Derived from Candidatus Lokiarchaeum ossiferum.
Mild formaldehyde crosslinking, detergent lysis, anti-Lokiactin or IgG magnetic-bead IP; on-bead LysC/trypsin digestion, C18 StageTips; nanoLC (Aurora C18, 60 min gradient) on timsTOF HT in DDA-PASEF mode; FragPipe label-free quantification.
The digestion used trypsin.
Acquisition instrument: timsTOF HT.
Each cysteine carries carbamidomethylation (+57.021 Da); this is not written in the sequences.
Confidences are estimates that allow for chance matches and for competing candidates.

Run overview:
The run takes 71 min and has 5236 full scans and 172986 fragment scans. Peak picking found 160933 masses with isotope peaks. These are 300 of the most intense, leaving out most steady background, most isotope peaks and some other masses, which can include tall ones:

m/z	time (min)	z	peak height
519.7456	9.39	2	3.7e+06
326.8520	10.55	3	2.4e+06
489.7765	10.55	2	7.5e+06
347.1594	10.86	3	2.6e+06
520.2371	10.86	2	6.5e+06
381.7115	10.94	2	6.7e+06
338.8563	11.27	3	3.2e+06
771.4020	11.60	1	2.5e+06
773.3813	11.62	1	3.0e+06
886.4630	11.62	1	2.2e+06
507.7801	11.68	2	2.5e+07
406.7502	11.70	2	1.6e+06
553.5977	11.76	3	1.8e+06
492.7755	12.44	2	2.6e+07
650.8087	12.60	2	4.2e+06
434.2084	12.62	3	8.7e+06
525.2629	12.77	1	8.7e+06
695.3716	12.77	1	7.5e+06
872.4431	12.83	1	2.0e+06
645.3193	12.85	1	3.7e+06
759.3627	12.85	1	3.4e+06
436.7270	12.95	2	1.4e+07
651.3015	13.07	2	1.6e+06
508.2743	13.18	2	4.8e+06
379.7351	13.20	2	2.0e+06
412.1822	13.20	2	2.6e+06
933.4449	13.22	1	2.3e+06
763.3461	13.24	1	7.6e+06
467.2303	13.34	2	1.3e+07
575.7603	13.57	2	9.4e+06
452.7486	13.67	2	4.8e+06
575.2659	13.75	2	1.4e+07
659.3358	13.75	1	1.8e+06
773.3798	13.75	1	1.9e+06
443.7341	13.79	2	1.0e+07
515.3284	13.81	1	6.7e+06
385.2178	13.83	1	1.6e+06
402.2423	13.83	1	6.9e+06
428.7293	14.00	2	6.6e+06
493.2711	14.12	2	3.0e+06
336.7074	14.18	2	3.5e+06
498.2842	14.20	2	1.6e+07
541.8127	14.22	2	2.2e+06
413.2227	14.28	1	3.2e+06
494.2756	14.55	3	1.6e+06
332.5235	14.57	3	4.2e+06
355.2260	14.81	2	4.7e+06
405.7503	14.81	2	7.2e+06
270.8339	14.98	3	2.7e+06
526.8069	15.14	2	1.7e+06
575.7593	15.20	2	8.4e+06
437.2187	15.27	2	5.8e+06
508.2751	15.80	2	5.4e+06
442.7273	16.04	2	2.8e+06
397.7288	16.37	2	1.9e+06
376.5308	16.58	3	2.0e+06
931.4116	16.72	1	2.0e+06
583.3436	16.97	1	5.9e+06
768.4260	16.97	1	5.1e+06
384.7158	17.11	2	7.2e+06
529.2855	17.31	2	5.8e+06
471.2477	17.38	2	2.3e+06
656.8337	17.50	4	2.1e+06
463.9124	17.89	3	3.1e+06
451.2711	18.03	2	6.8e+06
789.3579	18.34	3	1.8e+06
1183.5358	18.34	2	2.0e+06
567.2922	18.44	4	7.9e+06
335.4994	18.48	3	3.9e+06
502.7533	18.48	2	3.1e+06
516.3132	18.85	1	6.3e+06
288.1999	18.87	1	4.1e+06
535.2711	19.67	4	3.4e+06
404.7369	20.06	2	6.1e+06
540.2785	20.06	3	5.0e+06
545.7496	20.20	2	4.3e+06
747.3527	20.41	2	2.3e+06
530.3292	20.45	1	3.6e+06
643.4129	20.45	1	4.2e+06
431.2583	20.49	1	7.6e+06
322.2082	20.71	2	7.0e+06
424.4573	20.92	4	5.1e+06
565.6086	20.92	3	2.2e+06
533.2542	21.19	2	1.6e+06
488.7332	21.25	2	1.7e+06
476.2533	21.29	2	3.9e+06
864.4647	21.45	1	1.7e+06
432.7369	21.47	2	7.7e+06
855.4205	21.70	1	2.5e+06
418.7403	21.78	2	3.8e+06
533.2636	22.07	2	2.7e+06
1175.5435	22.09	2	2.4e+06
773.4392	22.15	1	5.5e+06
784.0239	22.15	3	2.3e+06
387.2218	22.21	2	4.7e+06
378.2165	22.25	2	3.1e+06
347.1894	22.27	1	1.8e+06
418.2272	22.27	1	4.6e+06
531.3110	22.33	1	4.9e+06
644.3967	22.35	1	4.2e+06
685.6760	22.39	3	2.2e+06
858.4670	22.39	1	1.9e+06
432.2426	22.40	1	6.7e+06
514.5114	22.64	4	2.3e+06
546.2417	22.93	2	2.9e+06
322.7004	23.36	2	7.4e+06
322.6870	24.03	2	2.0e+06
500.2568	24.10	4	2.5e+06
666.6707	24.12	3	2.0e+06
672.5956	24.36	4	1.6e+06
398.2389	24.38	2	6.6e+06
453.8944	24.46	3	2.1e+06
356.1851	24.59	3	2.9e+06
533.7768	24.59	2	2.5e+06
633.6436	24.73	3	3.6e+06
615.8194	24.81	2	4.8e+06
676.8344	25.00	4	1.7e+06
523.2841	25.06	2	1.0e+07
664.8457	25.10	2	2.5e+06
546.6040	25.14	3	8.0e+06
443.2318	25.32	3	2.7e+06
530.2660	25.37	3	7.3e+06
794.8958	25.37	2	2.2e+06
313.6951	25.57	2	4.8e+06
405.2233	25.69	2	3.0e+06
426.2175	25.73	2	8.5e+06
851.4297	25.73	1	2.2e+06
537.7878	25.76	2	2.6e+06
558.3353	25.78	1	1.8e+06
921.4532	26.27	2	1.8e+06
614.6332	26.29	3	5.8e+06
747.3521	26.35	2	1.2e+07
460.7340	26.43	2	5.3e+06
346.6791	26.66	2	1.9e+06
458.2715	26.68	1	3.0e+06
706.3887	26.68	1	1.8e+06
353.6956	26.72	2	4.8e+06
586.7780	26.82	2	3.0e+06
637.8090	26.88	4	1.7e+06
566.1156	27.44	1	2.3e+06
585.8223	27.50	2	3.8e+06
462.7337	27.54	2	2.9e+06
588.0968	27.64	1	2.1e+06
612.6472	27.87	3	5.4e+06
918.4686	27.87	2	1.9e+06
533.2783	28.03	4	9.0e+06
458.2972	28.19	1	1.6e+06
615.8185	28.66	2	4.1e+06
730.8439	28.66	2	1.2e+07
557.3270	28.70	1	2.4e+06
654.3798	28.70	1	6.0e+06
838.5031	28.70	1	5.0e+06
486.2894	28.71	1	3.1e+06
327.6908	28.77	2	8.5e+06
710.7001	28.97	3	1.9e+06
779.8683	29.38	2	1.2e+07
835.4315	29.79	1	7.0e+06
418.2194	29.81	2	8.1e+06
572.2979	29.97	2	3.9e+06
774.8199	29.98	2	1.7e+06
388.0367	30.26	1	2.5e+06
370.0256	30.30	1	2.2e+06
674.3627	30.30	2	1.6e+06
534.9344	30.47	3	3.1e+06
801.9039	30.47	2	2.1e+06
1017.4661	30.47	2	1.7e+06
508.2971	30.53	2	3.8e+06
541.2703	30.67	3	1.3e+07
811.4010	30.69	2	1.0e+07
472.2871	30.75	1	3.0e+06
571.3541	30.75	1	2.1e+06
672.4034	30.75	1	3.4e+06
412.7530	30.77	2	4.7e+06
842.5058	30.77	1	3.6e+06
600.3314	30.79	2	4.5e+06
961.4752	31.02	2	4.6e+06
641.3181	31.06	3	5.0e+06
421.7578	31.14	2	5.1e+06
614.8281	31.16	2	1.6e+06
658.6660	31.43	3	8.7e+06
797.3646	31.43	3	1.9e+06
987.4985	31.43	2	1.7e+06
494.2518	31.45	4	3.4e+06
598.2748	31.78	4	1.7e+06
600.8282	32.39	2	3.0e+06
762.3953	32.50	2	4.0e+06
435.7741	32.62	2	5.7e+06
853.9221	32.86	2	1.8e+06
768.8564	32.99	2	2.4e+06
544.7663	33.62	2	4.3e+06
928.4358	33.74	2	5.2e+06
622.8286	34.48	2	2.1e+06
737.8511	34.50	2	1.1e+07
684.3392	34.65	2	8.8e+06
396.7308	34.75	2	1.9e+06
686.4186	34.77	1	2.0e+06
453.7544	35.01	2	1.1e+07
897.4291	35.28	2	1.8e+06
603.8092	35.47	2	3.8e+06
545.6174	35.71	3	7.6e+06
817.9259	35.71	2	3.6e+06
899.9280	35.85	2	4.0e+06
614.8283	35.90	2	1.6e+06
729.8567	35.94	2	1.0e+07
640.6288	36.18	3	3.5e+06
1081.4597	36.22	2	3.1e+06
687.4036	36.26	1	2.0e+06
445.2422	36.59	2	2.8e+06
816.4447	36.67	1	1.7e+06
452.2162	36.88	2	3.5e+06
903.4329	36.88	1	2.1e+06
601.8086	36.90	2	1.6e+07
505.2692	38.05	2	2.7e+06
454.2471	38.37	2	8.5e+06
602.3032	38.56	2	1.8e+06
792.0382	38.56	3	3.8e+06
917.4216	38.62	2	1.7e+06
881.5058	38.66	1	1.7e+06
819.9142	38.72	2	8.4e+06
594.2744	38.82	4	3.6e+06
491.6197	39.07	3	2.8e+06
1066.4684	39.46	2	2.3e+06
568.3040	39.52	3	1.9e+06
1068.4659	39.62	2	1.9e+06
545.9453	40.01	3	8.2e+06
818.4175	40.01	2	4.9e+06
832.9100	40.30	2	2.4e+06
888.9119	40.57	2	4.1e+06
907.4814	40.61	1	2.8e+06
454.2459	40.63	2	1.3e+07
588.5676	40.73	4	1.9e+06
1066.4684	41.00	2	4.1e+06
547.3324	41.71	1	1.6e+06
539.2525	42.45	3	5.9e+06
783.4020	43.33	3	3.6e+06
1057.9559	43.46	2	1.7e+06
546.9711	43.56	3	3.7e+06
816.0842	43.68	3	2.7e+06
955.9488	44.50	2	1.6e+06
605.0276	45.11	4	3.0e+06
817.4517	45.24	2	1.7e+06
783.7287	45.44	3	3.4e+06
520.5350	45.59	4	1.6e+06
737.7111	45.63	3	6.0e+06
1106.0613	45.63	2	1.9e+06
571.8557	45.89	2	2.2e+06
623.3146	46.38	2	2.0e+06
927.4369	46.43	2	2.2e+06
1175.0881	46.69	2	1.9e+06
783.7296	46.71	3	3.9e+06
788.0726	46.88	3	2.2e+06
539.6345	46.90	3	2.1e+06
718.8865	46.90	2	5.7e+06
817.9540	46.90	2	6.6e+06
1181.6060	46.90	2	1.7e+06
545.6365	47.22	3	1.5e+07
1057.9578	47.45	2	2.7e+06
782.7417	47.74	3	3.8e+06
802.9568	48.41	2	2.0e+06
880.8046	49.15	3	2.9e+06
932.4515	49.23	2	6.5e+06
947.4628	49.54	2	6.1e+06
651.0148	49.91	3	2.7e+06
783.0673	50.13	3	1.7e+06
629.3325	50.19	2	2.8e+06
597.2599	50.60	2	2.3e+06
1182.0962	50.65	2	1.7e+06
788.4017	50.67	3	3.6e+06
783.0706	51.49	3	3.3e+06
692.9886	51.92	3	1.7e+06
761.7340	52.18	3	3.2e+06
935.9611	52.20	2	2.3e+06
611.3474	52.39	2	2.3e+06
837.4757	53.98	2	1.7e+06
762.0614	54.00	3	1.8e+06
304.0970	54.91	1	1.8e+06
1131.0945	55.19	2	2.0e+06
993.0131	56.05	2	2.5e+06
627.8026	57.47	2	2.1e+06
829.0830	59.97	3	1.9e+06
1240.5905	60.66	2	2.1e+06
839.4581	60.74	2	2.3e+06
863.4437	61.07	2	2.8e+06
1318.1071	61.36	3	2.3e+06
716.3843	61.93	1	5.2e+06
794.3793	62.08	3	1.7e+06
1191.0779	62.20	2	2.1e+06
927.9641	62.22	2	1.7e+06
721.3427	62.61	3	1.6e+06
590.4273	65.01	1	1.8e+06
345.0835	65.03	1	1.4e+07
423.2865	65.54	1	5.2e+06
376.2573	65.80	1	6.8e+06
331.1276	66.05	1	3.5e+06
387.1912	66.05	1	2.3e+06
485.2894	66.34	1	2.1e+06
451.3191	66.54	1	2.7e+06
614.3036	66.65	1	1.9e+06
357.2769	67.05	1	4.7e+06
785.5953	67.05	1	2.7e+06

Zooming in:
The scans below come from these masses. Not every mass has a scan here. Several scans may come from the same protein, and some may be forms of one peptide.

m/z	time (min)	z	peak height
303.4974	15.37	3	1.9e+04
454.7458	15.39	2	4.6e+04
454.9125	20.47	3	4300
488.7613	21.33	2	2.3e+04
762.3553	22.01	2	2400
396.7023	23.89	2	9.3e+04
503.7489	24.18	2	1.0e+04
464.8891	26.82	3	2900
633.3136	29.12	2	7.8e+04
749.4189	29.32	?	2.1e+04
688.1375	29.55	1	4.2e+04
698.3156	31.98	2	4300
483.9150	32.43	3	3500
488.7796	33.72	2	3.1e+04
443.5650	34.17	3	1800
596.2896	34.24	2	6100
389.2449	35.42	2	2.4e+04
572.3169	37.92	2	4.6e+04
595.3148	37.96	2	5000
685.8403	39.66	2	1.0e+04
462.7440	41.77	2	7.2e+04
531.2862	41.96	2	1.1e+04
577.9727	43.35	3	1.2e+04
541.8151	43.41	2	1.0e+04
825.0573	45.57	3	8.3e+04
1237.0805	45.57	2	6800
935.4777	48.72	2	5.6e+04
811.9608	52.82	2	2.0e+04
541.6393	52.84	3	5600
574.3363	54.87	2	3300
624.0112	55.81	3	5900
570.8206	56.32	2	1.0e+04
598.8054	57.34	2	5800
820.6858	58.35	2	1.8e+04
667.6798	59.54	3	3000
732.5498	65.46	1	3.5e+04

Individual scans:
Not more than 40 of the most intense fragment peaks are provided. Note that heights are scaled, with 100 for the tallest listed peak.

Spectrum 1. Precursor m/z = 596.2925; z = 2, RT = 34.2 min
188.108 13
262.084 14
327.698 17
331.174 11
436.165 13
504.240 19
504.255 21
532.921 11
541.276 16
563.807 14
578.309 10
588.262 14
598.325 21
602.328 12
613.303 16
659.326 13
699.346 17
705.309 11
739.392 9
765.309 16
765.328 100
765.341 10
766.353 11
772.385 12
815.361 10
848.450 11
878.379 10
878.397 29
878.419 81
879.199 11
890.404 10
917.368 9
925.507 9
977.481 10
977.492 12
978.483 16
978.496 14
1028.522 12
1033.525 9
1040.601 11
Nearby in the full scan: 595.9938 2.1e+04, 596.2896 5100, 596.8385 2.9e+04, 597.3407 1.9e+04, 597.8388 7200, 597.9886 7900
Plausible peptides:
- DVVITCPMEK (85%)
Matched peaks: {"504.255": "y4+", "765.328": "y6+", "878.419": "y7+", "977.481": "y8+"}

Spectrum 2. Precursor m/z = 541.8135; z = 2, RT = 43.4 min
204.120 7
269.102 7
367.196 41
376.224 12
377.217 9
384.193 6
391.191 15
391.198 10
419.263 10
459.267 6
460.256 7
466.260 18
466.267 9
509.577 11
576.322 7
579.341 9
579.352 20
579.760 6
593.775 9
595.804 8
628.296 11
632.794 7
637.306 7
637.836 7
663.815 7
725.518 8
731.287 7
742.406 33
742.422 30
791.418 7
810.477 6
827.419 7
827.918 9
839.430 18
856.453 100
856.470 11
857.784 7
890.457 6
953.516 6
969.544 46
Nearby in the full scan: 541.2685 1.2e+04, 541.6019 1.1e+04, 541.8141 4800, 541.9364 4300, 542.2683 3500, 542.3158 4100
Plausible peptides:
- ILNYLVYGK (99%)
Matched peaks: {"367.196": "y3+", "376.224": "int(YLV)", "391.198": "int(LNY)", "466.267": "y4+", "579.352": "y5+", "742.406": "y6+", "839.430": "y7-NH3+", "856.453": "y7+", "969.544": "y8+"}

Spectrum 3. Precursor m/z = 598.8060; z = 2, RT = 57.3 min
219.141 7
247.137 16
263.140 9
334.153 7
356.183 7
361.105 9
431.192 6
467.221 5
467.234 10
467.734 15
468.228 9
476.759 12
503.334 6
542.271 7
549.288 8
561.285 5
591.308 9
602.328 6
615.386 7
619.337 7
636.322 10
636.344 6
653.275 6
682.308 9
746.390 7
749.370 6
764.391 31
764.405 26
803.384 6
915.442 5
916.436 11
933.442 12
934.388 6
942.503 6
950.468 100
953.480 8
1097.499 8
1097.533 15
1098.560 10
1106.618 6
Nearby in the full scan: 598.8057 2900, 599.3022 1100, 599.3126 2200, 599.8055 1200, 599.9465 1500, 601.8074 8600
Plausible peptides:
- VFWQNLFDK (98%)
Matched peaks: {"467.221": "y7-NH3++", "542.271": "int(WQNL)", "561.285": "b4+", "636.344": "y5+", "746.390": "y6-H2O+", "764.391": "y6+", "933.442": "y7-NH3+", "950.468": "y7+", "1097.533": "y8+"}

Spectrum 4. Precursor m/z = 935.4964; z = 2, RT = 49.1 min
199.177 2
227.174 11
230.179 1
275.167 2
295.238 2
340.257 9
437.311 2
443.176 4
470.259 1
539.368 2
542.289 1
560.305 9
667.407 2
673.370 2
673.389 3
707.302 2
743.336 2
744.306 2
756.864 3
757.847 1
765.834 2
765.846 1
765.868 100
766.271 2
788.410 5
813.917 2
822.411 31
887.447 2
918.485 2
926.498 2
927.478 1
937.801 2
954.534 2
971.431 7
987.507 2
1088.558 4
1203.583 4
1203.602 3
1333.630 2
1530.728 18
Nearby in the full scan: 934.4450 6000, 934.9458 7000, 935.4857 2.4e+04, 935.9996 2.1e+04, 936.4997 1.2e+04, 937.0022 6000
Plausible peptides:
- LIIPTEDTAQDIGLDAGK (99%)
Matched peaks: {"199.177": "a2+", "227.174": "b2+", "275.167": "y3+", "340.257": "b3+", "437.311": "b4+", "443.176": "int(PTED)", "542.289": "y6-H2O+", "560.305": "y6+", "667.407": "b6+", "673.389": "y7+", "756.864": "y15-H2O++", "765.868": "y15++", "788.410": "y8+", "822.411": "y16++", "926.498": "precursor-H2O++", "987.507": "y10+", "1088.558": "y11+", "1203.583": "y12+", "1530.728": "y15+"}

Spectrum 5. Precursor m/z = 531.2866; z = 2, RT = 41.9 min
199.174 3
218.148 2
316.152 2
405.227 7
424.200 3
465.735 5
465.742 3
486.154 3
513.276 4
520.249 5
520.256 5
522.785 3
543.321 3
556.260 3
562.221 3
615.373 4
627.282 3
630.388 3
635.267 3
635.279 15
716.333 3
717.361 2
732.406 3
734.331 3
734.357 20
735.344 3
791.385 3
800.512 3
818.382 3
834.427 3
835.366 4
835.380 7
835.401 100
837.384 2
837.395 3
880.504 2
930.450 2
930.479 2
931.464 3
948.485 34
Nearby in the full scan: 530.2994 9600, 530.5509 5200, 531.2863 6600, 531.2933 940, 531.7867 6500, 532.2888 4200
Plausible peptides:
- ILTVDDMVR (99%)
Matched peaks: {"316.152": "int(TVD)", "405.227": "y3+", "465.742": "y8-H2O++", "520.256": "y4+", "635.279": "y5+", "716.333": "y6-H2O+", "734.357": "y6+", "818.382": "y7-NH3+", "835.401": "y7+", "930.479": "y8-H2O+", "931.464": "y8-NH3+", "948.485": "y8+"}

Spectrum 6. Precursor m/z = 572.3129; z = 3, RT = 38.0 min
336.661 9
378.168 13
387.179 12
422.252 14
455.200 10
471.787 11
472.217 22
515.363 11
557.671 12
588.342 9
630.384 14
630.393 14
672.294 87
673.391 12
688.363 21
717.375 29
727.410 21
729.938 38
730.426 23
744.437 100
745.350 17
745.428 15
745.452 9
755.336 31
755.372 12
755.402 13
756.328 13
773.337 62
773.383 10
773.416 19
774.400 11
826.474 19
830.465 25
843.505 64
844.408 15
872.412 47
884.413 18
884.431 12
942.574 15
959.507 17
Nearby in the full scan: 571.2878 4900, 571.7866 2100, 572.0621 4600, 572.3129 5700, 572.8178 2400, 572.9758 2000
Plausible peptides:
- RADEAETVVNDVIKR (99%)
Matched peaks: {"378.168": "b7-H2O++", "387.179": "b7++", "422.252": "y7++", "471.787": "y8++", "472.217": "b4+", "515.363": "y4+", "630.393": "y5+", "672.294": "b6+", "727.410": "y6-NH3+", "744.437": "y6+", "745.350": "a7+", "755.336": "b7-H2O+", "756.328": "b7-NH3+", "773.337": "b7+", "826.474": "y7-NH3+", "843.505": "y7+", "872.412": "b8+", "942.574": "y8+"}

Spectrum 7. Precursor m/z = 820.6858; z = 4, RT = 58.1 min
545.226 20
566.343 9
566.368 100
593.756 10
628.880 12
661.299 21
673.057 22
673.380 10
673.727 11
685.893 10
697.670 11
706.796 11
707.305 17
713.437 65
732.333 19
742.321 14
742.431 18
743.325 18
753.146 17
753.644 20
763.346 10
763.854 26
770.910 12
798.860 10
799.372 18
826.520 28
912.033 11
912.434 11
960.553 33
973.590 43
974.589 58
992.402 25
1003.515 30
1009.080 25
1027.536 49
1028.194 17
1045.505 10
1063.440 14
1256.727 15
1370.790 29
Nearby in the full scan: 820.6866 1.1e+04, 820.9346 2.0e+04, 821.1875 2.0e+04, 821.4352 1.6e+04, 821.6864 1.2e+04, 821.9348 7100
Plausible peptides: no reliable match

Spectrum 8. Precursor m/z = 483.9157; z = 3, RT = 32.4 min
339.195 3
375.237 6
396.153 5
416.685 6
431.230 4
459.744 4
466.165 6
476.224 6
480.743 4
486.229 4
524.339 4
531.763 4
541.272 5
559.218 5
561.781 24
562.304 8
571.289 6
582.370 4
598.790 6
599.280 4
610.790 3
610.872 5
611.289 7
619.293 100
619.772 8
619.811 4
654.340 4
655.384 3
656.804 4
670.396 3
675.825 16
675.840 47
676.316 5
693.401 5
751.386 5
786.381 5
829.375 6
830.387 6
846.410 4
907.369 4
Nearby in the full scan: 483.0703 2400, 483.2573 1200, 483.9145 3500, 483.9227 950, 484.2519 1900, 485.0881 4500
Plausible peptides:
- VLDYLEEEQRR (90%)
Matched peaks: {"561.781": "y8++", "571.289": "y4-NH3+", "610.790": "y9-NH3++", "619.293": "y9++", "675.840": "y10++", "829.375": "y6-NH3+", "846.410": "y6+"}

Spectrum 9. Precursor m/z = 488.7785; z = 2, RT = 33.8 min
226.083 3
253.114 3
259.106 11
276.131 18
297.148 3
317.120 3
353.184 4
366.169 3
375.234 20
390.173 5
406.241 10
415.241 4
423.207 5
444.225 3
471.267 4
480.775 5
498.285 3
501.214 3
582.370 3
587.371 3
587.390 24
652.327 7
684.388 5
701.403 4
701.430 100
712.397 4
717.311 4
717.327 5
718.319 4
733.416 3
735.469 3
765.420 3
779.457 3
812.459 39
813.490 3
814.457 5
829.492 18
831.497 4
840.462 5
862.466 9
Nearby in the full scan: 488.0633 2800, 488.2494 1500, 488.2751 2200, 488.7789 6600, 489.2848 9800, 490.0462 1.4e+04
Plausible peptides:
- FQNVIISR (90%)
Matched peaks: {"259.106": "b2-NH3+", "276.131": "b2+", "375.234": "y3+", "390.173": "b3+", "406.241": "y7-H2O++", "415.241": "y7++", "587.390": "y5+", "701.430": "y6+", "812.459": "y7-NH3+", "829.492": "y7+"}

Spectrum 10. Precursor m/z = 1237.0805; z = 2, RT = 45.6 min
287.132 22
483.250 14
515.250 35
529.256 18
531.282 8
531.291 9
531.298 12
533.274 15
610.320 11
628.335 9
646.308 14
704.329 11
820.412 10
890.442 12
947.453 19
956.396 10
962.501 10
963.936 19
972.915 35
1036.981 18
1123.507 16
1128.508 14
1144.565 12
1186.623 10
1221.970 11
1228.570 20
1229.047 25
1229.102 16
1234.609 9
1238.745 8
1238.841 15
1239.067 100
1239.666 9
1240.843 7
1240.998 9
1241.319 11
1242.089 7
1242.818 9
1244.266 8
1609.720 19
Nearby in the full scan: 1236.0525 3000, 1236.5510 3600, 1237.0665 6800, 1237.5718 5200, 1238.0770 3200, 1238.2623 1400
Plausible peptides:
- ELSAQVFGDEYICAACKPTTGR (90%)
Matched peaks: {"529.256": "b5+", "531.291": "y5+", "610.320": "b6-H2O+", "628.335": "b6+", "890.442": "y8+", "947.453": "b9+", "963.936": "y17-H2O++", "1036.981": "y18++", "1228.570": "precursor-NH3++", "1234.609": "y11+"}

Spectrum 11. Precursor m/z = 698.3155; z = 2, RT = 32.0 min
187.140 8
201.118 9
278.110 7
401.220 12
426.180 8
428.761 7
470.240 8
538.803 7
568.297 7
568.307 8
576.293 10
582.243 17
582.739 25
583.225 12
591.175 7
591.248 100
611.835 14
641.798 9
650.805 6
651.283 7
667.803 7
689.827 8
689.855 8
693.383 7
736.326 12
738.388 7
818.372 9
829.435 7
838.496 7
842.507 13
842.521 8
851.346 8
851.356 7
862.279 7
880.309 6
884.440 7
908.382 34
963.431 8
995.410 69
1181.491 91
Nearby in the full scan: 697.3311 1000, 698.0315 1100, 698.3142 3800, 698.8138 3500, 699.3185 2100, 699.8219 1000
Plausible peptides:
- TIWSGDCGTDVGK (99%)
Matched peaks: {"401.220": "b3+", "426.180": "y8++", "470.240": "b4-H2O+", "576.293": "y6+", "582.243": "y11-H2O++", "582.739": "y11-NH3++", "591.248": "y11++", "736.326": "y7+", "851.356": "y8+", "908.382": "y9+", "995.410": "y10+", "1181.491": "y11+"}

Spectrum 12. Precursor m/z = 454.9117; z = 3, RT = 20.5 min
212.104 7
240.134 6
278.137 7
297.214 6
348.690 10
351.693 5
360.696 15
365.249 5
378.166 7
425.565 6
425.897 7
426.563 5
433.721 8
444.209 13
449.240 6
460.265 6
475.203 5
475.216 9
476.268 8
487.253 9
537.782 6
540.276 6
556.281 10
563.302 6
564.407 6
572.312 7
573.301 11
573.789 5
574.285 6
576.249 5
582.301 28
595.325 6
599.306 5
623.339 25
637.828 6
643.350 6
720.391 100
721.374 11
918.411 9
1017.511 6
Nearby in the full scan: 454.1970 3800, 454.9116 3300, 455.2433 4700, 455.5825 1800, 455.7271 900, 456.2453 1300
Plausible peptides:
- AKEDAKPFETVK (90%)
Matched peaks: {"351.693": "y6-H2O++", "360.696": "y6++", "378.166": "int(FET)", "444.209": "b4+", "449.240": "precursor-NH3+++", "460.265": "y8++", "475.216": "int(PFET)", "476.268": "y4+", "573.301": "y10-H2O++", "573.789": "y10-NH3++", "574.285": "int(PFETV)", "582.301": "y10++", "623.339": "y5+", "637.828": "y11-NH3++", "720.391": "y6+", "1017.511": "y9-NH3+"}

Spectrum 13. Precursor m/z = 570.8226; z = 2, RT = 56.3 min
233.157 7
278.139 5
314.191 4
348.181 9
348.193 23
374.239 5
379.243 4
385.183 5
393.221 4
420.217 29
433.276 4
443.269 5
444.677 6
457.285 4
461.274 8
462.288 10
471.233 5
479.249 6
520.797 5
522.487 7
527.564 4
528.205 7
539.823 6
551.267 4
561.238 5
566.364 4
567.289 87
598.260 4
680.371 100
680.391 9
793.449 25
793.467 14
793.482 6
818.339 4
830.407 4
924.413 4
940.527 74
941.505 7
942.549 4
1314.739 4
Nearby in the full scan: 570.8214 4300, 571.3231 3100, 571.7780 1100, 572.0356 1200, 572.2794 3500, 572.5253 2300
Plausible peptides:
- TVFLIFSTGR (99%)
Matched peaks: {"348.193": "b3+", "420.217": "y4+", "443.269": "b4-H2O+", "461.274": "b4+", "567.289": "y5+", "680.371": "y6+", "793.449": "y7+", "940.527": "y8+"}

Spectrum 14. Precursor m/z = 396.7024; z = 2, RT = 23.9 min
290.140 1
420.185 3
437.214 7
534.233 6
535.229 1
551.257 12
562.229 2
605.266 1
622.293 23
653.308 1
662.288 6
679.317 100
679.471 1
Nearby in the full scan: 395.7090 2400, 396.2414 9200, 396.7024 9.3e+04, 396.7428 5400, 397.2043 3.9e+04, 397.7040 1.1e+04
Plausible peptides:
- IGANFDR (99%)
Matched peaks: {"420.185": "y3-NH3+", "437.214": "y3+", "534.233": "y4-NH3+", "551.257": "y4+", "605.266": "y5-NH3+", "622.293": "y5+", "662.288": "y6-NH3+", "679.317": "y6+"}

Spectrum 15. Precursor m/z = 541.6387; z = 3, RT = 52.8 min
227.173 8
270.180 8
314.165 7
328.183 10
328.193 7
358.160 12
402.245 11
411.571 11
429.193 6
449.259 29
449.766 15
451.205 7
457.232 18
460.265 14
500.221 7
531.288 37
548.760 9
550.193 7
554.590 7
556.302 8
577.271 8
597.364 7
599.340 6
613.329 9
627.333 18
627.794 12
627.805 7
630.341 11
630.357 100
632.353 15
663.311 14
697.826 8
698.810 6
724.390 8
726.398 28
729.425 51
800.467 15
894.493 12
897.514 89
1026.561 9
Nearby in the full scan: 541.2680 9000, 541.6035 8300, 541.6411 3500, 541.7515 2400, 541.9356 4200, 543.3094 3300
Plausible peptides:
- AVVVDLEPAVVENIR (99%)
Matched peaks: {"270.180": "b3+", "358.160": "int(DLE)", "402.245": "y3+", "449.259": "y8++", "457.232": "int(VDLE)", "531.288": "y4+", "597.364": "b6+", "613.329": "y5-NH3+", "630.357": "y5+", "726.398": "b7+", "729.425": "y6+", "800.467": "y7+", "894.493": "b9+", "897.514": "y8+", "1026.561": "y9+"}

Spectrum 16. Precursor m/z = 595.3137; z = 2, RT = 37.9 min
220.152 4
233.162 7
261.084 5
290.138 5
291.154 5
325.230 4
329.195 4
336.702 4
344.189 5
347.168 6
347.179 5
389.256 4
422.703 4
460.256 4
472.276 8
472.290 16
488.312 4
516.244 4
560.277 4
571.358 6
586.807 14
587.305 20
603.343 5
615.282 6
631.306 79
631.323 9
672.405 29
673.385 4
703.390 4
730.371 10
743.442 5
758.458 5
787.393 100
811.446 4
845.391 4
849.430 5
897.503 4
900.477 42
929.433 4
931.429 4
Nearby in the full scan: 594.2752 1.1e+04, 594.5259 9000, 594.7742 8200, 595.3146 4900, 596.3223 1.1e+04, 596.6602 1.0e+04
Plausible peptides:
- AAFIGVPEETR (90%)
Matched peaks: {"460.256": "b5+", "516.244": "y4-H2O+", "586.807": "precursor-NH3++", "587.305": "precursor-NH3++ M+1", "631.306": "y5+", "730.371": "y6+", "787.393": "y7+", "900.477": "y8+"}

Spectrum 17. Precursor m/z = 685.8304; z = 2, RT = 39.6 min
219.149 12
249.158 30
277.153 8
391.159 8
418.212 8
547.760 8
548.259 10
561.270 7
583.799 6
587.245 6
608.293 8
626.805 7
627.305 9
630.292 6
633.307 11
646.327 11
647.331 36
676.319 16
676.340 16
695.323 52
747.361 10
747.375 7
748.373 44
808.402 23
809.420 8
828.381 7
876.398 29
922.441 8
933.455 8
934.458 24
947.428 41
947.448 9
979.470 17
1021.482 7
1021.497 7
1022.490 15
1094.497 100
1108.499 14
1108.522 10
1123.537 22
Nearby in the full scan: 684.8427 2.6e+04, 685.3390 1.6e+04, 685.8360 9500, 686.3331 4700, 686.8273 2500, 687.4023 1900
Plausible peptides:
- YIFAENEDELK (99%)
Matched peaks: {"249.158": "a2+", "277.153": "b2+", "633.307": "y5+", "876.398": "y7+", "947.428": "y8+", "1094.497": "y9+"}

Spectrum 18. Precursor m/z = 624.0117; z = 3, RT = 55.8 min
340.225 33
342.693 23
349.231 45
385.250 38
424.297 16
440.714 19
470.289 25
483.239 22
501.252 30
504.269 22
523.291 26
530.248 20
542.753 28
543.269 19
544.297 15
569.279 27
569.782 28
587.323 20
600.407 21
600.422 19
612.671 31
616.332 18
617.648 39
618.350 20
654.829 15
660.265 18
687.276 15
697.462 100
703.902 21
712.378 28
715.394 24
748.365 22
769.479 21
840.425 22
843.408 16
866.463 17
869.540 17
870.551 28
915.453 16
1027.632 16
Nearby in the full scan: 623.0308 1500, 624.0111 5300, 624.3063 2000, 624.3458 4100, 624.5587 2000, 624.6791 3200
Plausible peptides:
- SNLHFLMASTAPLVLAGK (50%)
Matched peaks: {"349.231": "y7++", "470.289": "y5-NH3+", "501.252": "b9++", "543.269": "b10-NH3++", "600.407": "y6+", "618.350": "precursor-NH3+++", "697.462": "y7+", "712.378": "b6+", "843.408": "b7+", "869.540": "y9+", "1027.632": "y11+"}

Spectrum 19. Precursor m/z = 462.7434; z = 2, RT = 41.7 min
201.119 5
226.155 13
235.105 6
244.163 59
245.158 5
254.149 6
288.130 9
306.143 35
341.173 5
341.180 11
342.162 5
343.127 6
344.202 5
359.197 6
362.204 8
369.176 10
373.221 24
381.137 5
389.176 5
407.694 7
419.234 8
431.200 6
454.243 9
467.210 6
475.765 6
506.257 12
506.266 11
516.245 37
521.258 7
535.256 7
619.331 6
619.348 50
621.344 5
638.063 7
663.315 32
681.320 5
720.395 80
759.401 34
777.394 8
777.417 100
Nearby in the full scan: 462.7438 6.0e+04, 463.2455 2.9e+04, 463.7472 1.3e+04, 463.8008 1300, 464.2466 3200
Plausible peptides:
- FGTLFDPK (99%)
Matched peaks: {"226.155": "y2-H2O+", "244.163": "y2+", "288.130": "b3-H2O+", "306.143": "b3+", "341.180": "y3-H2O+", "342.162": "y3-NH3+", "359.197": "y3+", "419.234": "b4+", "506.257": "y4+", "619.348": "y5+", "663.315": "b6-H2O+", "681.320": "b6+", "720.395": "y6+", "759.401": "y7-H2O+", "777.417": "y7+"}

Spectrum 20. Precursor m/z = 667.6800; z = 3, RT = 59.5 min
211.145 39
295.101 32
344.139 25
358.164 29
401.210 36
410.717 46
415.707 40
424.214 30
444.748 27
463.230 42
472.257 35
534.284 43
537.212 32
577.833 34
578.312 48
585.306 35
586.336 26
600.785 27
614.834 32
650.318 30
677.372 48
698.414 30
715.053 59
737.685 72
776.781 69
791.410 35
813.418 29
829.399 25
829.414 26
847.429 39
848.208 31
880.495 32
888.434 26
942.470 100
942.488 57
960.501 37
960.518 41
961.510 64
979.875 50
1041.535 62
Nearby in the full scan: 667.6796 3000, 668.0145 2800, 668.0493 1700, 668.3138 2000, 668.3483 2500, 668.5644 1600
Plausible peptides:
- KYELDPTIVEDLIMHGK (90%)
Matched peaks: {"415.707": "b7-NH3++", "424.214": "b7++", "463.230": "y8-NH3++", "534.284": "b4+", "585.306": "y5+", "698.414": "y6+", "813.418": "y7+", "829.414": "b7-H2O+", "847.429": "b7+", "942.470": "y8+", "942.488": "b8-H2O+", "960.501": "b8+", "1041.535": "y9+"}

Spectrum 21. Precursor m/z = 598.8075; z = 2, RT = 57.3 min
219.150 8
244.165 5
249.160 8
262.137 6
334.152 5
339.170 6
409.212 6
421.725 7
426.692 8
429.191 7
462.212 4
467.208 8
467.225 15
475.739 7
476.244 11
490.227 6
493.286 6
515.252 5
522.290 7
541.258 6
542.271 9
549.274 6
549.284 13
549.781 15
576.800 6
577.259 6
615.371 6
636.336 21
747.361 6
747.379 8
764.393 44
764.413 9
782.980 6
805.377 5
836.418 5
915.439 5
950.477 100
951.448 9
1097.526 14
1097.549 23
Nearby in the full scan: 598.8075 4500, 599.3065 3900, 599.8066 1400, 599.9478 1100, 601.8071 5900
Same precursor as scan 3 and at about the same time. Recurring here: scan 3's y5+, y6+, y7+ and y8+.
Plausible peptides:
- VFWQNLFDK (99%)
Matched peaks: {"219.150": "a2+", "262.137": "y2+", "409.212": "y3+", "429.191": "int(WQN)", "462.212": "int(FWQ)", "467.225": "y7-NH3++", "475.739": "y7++", "490.227": "int(NLFD)", "522.290": "y4+", "542.271": "int(WQNL)", "549.274": "y8++", "636.336": "y5+", "747.361": "y6-NH3+", "764.393": "y6+", "950.477": "y7+", "1097.549": "y8+"}

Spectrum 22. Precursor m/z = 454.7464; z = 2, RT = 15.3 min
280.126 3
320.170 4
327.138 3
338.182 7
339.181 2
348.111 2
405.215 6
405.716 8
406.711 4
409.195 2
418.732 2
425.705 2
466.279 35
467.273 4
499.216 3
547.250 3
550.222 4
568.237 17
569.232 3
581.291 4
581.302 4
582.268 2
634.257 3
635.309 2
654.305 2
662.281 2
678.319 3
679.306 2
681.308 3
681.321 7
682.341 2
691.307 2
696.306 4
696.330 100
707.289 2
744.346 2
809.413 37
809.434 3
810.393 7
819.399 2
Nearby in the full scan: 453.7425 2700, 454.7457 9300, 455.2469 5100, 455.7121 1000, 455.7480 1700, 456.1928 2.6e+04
Plausible peptides:
- VIDDYRK (98%)
Matched peaks: {"320.170": "int(YR)", "405.215": "y6++", "466.279": "y3+", "550.222": "int(DDYR)", "581.302": "y4+", "678.319": "y5-H2O+", "679.306": "y5-NH3+", "696.330": "y5+", "809.413": "y6+"}

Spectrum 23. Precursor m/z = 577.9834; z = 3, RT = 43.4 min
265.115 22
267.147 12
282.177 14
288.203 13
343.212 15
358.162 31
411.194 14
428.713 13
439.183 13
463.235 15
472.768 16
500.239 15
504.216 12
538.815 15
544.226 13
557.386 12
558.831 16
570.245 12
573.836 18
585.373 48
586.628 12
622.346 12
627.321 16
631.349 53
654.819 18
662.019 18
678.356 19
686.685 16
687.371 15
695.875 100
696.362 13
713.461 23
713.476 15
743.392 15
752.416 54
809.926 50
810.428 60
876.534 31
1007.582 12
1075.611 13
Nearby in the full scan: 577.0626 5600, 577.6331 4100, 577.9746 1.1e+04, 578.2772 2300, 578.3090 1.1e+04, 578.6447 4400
Plausible peptides:
- IDLEDAAQYKPTVIR (99%)
Matched peaks: {"288.203": "y2+", "358.162": "int(DLE)", "573.836": "y10++", "585.373": "y5+", "622.346": "y11-H2O++", "631.349": "y11++", "695.875": "y12++", "713.461": "y6+", "752.416": "y13++", "809.926": "y14++", "810.428": "y14++ M+1", "876.534": "y7+", "1075.611": "y9+"}

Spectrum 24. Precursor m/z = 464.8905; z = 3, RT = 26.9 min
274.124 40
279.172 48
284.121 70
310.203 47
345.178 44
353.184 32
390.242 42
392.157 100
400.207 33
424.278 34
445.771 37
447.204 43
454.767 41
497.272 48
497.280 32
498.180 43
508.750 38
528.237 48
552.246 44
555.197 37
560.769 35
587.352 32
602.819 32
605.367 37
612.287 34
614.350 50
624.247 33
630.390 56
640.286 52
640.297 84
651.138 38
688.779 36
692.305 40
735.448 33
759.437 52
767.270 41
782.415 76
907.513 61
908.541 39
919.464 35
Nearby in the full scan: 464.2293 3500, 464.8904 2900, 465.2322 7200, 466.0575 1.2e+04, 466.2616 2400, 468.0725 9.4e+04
Plausible peptides:
- ICAEHGIDPVN[Ammonia-loss]GK (70%)
Matched peaks: {"274.124": "b2+", "284.121": "y3-NH3+", "497.272": "y5+", "612.287": "y6+", "640.286": "y12++", "782.415": "y8+", "919.464": "y9+"}

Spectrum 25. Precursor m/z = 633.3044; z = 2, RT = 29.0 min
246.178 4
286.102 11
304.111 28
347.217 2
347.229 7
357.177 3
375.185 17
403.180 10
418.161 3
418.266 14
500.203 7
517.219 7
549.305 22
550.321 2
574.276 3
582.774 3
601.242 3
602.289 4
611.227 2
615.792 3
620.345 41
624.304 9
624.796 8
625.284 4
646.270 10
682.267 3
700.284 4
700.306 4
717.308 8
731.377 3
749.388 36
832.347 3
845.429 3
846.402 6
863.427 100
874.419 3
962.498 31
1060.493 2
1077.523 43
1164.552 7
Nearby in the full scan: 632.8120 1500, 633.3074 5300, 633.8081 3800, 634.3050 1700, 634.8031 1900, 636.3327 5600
Plausible peptides:
- TSDVNEAMATVK (99%)
Matched peaks: {"246.178": "y2+", "286.102": "b3-H2O+", "304.111": "b3+", "347.229": "y3+", "375.185": "a4+", "403.180": "b4+", "418.266": "y4+", "500.203": "b5-NH3+", "517.219": "b5+", "549.305": "y5+", "574.276": "y11-NH3++", "582.774": "y11++", "620.345": "y6+", "624.304": "precursor-H2O++", "624.796": "precursor-NH3++", "646.270": "b6+", "700.284": "b7-NH3+", "717.308": "b7+", "731.377": "y7-H2O+", "749.388": "y7+", "845.429": "y8-H2O+", "846.402": "y8-NH3+", "863.427": "y8+", "962.498": "y9+", "1060.493": "y10-NH3+", "1077.523": "y10+", "1164.552": "y11+"}

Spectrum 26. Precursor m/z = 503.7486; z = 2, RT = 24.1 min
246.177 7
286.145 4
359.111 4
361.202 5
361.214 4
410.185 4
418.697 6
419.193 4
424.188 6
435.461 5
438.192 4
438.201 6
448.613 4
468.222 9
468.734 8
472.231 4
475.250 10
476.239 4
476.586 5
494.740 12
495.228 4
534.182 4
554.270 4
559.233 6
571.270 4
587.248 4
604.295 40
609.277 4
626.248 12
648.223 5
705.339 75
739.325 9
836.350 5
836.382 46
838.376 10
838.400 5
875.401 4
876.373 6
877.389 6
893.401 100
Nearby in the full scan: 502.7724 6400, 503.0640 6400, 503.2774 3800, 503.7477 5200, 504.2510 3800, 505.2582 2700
Plausible peptides:
- LGMTENDVK (99%)
Matched peaks: {"246.177": "y2+", "361.214": "y3+", "410.185": "y7-NH3++", "418.697": "y7++", "438.201": "y8-H2O++", "475.250": "y4+", "494.740": "precursor-H2O++", "495.228": "precursor-NH3++", "604.295": "y5+", "705.339": "y6+", "836.382": "y7+", "875.401": "y8-H2O+", "876.373": "y8-NH3+", "893.401": "y8+"}

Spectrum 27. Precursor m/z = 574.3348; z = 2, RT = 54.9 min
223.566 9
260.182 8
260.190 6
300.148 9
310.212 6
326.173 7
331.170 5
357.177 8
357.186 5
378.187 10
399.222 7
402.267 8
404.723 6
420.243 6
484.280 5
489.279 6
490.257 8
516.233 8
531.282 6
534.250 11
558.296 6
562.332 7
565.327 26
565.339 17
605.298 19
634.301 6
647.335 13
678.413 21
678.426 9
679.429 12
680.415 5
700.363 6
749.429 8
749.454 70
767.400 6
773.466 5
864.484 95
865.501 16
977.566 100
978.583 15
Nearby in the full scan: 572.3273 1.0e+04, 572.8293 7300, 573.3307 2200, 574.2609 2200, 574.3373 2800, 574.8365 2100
Plausible peptides:
- AVIDALYAAIK (99%)
Matched peaks: {"399.222": "b4+", "402.267": "y4+", "489.279": "y9++", "565.339": "y5+", "678.413": "y6+", "749.454": "y7+", "864.484": "y8+", "977.566": "y9+"}

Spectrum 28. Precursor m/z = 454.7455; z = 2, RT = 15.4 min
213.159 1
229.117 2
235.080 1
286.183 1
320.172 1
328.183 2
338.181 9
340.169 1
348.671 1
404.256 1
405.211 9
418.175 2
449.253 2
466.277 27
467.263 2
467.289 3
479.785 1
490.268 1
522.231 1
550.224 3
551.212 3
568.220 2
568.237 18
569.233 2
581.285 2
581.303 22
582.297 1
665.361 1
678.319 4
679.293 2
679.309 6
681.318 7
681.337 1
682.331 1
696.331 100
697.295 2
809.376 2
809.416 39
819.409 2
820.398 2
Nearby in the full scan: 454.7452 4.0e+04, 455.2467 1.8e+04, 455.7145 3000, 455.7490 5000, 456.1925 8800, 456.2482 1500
The same precursor as scan 22 and at about the same time. The peaks in common include that scan's y3+, y4+, y5+, y6+ and y6++.
Plausible peptides:
- VIDDYRK (95%)
Matched peaks: {"213.159": "b2+", "229.117": "int(ID)", "320.172": "int(YR)", "328.183": "b3+", "348.671": "y5++", "405.211": "y6++", "449.253": "y3-NH3+", "466.277": "y3+", "550.224": "int(DDYR)", "581.303": "y4+", "678.319": "y5-H2O+", "679.309": "y5-NH3+", "696.331": "y5+", "809.416": "y6+"}

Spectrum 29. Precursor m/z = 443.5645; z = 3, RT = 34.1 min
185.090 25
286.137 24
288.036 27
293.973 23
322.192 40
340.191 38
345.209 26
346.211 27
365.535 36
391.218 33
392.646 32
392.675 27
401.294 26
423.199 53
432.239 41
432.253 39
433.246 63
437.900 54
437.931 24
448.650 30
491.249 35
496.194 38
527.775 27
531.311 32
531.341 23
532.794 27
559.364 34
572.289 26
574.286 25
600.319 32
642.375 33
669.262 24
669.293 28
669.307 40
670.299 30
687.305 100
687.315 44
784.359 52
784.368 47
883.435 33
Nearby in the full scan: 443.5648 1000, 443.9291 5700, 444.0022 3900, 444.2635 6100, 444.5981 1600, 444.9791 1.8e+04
Plausible peptides:
- TYHIGDPLSPTK (99%)
Matched peaks: {"286.137": "int(IGD)", "345.209": "y3+", "392.675": "b7++", "432.239": "y4+", "532.794": "y10++", "572.289": "b5+", "642.375": "y6+", "669.293": "b6-H2O+", "687.305": "b6+", "784.359": "b7+"}

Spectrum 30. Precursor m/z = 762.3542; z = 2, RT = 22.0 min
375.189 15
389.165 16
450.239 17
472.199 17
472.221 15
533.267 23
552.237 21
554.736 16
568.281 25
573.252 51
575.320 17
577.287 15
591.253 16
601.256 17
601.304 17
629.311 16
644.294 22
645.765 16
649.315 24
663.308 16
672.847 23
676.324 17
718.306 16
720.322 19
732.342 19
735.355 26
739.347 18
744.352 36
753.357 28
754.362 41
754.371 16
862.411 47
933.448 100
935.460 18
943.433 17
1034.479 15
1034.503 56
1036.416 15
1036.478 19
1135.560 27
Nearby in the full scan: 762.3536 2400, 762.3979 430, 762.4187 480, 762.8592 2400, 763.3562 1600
Plausible peptides:
- GETTTTAVDAETAEK (40%)
Matched peaks: {"375.189": "int(TTTA)", "389.165": "b4+", "472.199": "b5-H2O+", "568.281": "y11++", "573.252": "b6-H2O+", "577.287": "y5+", "591.253": "b6+", "644.294": "b7-H2O+", "753.357": "precursor-H2O++", "862.411": "y8+", "933.448": "y9+", "1034.503": "y10+", "1135.560": "y11+"}

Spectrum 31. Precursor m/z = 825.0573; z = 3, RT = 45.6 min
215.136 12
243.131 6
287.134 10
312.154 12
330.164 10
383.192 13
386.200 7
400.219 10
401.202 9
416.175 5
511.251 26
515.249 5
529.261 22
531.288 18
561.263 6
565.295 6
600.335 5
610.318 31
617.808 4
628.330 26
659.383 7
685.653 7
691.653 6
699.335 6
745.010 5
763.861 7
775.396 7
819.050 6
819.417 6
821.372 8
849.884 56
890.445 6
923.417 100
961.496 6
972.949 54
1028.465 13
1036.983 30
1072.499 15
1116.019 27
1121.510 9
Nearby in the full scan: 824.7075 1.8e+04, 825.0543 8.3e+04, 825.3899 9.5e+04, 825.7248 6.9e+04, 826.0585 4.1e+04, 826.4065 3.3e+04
Same neutral mass as scan 10, in a different charge state and at about the same time. Shared peaks include that scan's b5+, b6+, y5+, y8+ and y18++.
Plausible peptides:
- ELSAQVFGDEYICAACKPTTGR (99%)
Matched peaks: {"215.136": "a2+", "243.131": "b2+", "287.134": "int(SAQ)", "312.154": "b3-H2O+", "330.164": "b3+", "383.192": "b4-H2O+", "386.200": "int(SAQV)", "400.219": "int(LSAQ)", "401.202": "b4+", "511.251": "b5-H2O+", "529.261": "b5+", "531.288": "y5+", "561.263": "y10++", "600.335": "a6+", "610.318": "b6-H2O+", "617.808": "y11++", "628.330": "b6+", "659.383": "y6+", "699.335": "y12++", "763.861": "y13++", "775.396": "b7+", "819.050": "precursor-H2O+++", "819.417": "y7+", "821.372": "y14++", "849.884": "y15++", "890.445": "y8+", "923.417": "y16++", "961.496": "y9+", "972.949": "y17++", "1028.465": "y18-NH3++", "1036.983": "y18++", "1072.499": "y19++", "1116.019": "y20++", "1121.510": "y10+"}

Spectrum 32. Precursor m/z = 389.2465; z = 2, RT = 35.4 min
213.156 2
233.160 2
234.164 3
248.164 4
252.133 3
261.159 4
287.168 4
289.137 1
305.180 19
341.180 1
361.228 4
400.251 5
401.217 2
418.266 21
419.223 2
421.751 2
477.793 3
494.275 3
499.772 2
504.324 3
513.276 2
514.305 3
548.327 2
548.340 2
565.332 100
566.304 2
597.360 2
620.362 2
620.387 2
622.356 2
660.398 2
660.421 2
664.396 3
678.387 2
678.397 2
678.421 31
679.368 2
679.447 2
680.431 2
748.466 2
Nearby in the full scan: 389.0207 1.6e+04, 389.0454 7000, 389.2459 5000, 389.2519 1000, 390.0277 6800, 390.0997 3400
Plausible peptides:
- VLFALSK (70%)
Matched peaks: {"213.156": "b2+", "261.159": "int(LF)", "400.251": "y4-H2O+", "418.266": "y4+", "565.332": "y5+", "660.398": "y6-H2O+", "678.421": "y6+"}

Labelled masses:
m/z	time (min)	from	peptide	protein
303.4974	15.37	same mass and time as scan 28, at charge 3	VIDDYRK	Tubulin-like protein CetZ (A0ABY6HLN7)
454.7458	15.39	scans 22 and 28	VIDDYRK	Tubulin-like protein CetZ (A0ABY6HLN7)
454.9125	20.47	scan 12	AKEDAKPFETVK	Elongation factor 2 (A0ABY6HYS0)
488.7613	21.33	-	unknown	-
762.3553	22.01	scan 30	GETTTTAVDAETAEK (only a guess)	-
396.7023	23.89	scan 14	IGANFDR	Tubulin-like protein CetZ (A0ABY6HLN7)
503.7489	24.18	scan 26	LGMTENDVK	Xaa-Pro dipeptidase (A0ABY6HW64)
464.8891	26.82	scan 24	ICAEHGIDPVN[Ammonia-loss]GK (uncertain)	Tubulin-like protein CetZ (A0ABY6HLN7), if the peptide is right
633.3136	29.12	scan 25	TSDVNEAMATVK	Tubulin-like protein CetZ (A0ABY6HLN7)
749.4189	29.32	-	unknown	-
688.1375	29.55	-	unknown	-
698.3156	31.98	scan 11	TIWSGDCGTDVGK	Elongation factor 2 (A0ABY6HYS0)
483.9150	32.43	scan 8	VLDYLEEEQRR	Elongation factor 2 (A0ABY6HYS0)
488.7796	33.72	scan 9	FQNVIISR	Elongation factor 2 (A0ABY6HYS0)
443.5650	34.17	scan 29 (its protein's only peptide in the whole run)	TYHIGDPLSPTK	GTP-binding protein (A0ABY6HS36) (rests on one peptide)
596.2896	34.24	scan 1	DVVITCPMEK	Xaa-Pro dipeptidase (A0ABY6HW64)
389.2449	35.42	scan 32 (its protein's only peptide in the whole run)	VLFALSK (uncertain)	3D-(3,5/4)-trihydroxycyclohexane-1,2-dione hydrolase (A0ABY6HNN1), if the peptide is right (rests on one peptide)
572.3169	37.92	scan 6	RADEAETVVNDVIKR	tbp
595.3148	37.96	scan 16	AAFIGVPEETR	gatE
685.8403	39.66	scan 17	YIFAENEDELK	VWFA domain-containing protein (A0ABY6HUH9)
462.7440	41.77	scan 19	FGTLFDPK	Tubulin-like protein CetZ (A0ABY6HLN7)
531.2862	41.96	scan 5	ILTVDDMVR	rpo7
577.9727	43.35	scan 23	IDLEDAAQYKPTVIR	VWFA domain-containing protein (A0ABY6HUH9)
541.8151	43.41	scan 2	ILNYLVYGK	Uncharacterized protein (A0ABY6HZ46)
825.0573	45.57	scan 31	ELSAQVFGDEYICAACKPTTGR	Tubulin-like protein CetZ (A0ABY6HLN7)
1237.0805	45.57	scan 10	ELSAQVFGDEYICAACKPTTGR	Tubulin-like protein CetZ (A0ABY6HLN7)
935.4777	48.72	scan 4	LIIPTEDTAQDIGLDAGK	RING-type domain-containing protein (A0ABY6HS92)
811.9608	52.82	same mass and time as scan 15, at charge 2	AVVVDLEPAVVENIR	Tubulin-like protein CetZ (A0ABY6HLN7)
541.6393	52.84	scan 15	AVVVDLEPAVVENIR	Tubulin-like protein CetZ (A0ABY6HLN7)
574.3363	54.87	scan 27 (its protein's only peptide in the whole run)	AVIDALYAAIK	Methionine aminopeptidase (A0ABY6HX14) (rests on one peptide)
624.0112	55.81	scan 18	SNLHFLMASTAPLVLAGK (uncertain)	Tubulin-like protein CetZ (A0ABY6HLN7), if the peptide is right
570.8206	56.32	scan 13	TVFLIFSTGR	tbp
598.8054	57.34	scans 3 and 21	VFWQNLFDK	Elongation factor 2 (A0ABY6HYS0)
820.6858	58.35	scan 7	unknown	-
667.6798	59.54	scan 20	KYELDPTIVEDLIMHGK	gatE
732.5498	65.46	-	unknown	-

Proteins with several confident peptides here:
- Scans 1 and 26: 2 peptides of Xaa-Pro dipeptidase (NEF87_002979, A0ABY6HW64). These scans cover residues 53-62 and 179-187 of its 379 residues.
- Scans 3, 8, 9, 11, 12 and 21: 5 peptides of Elongation factor 2 (NEF87_004973, A0ABY6HYS0). These scans cover residues 58-68, 272-284, 379-390, 545-552 and 730-738 of its 763 residues.
- Scans 6 and 13: 2 peptides of TATA-box-binding protein (tbp, A0ABY6HRB7). These scans cover residues 74-88 and 147-156 of its 203 residues.
- Scans 10, 14, 15, 19, 22, 25, 28 and 31: 6 peptides of Tubulin-like protein CetZ (NEF87_000710, A0ABY6HLN7). These scans cover residues 60-74, 77-84, 284-305, 319-330, 375-381 and 412-418 of its 423 residues. Scans 18 and 24 may belong here too.
- Scans 16 and 20: 2 peptides of Glutamyl-tRNA(Gln) amidotransferase subunit E (gatE, A0ABY6HQY4). These scans cover residues 406-416 and 473-489 of its 663 residues.
- Scans 17 and 23: 2 peptides of VWFA domain-containing protein (NEF87_002797, A0ABY6HUH9). These scans cover residues 211-221 and 250-264 of its 384 residues.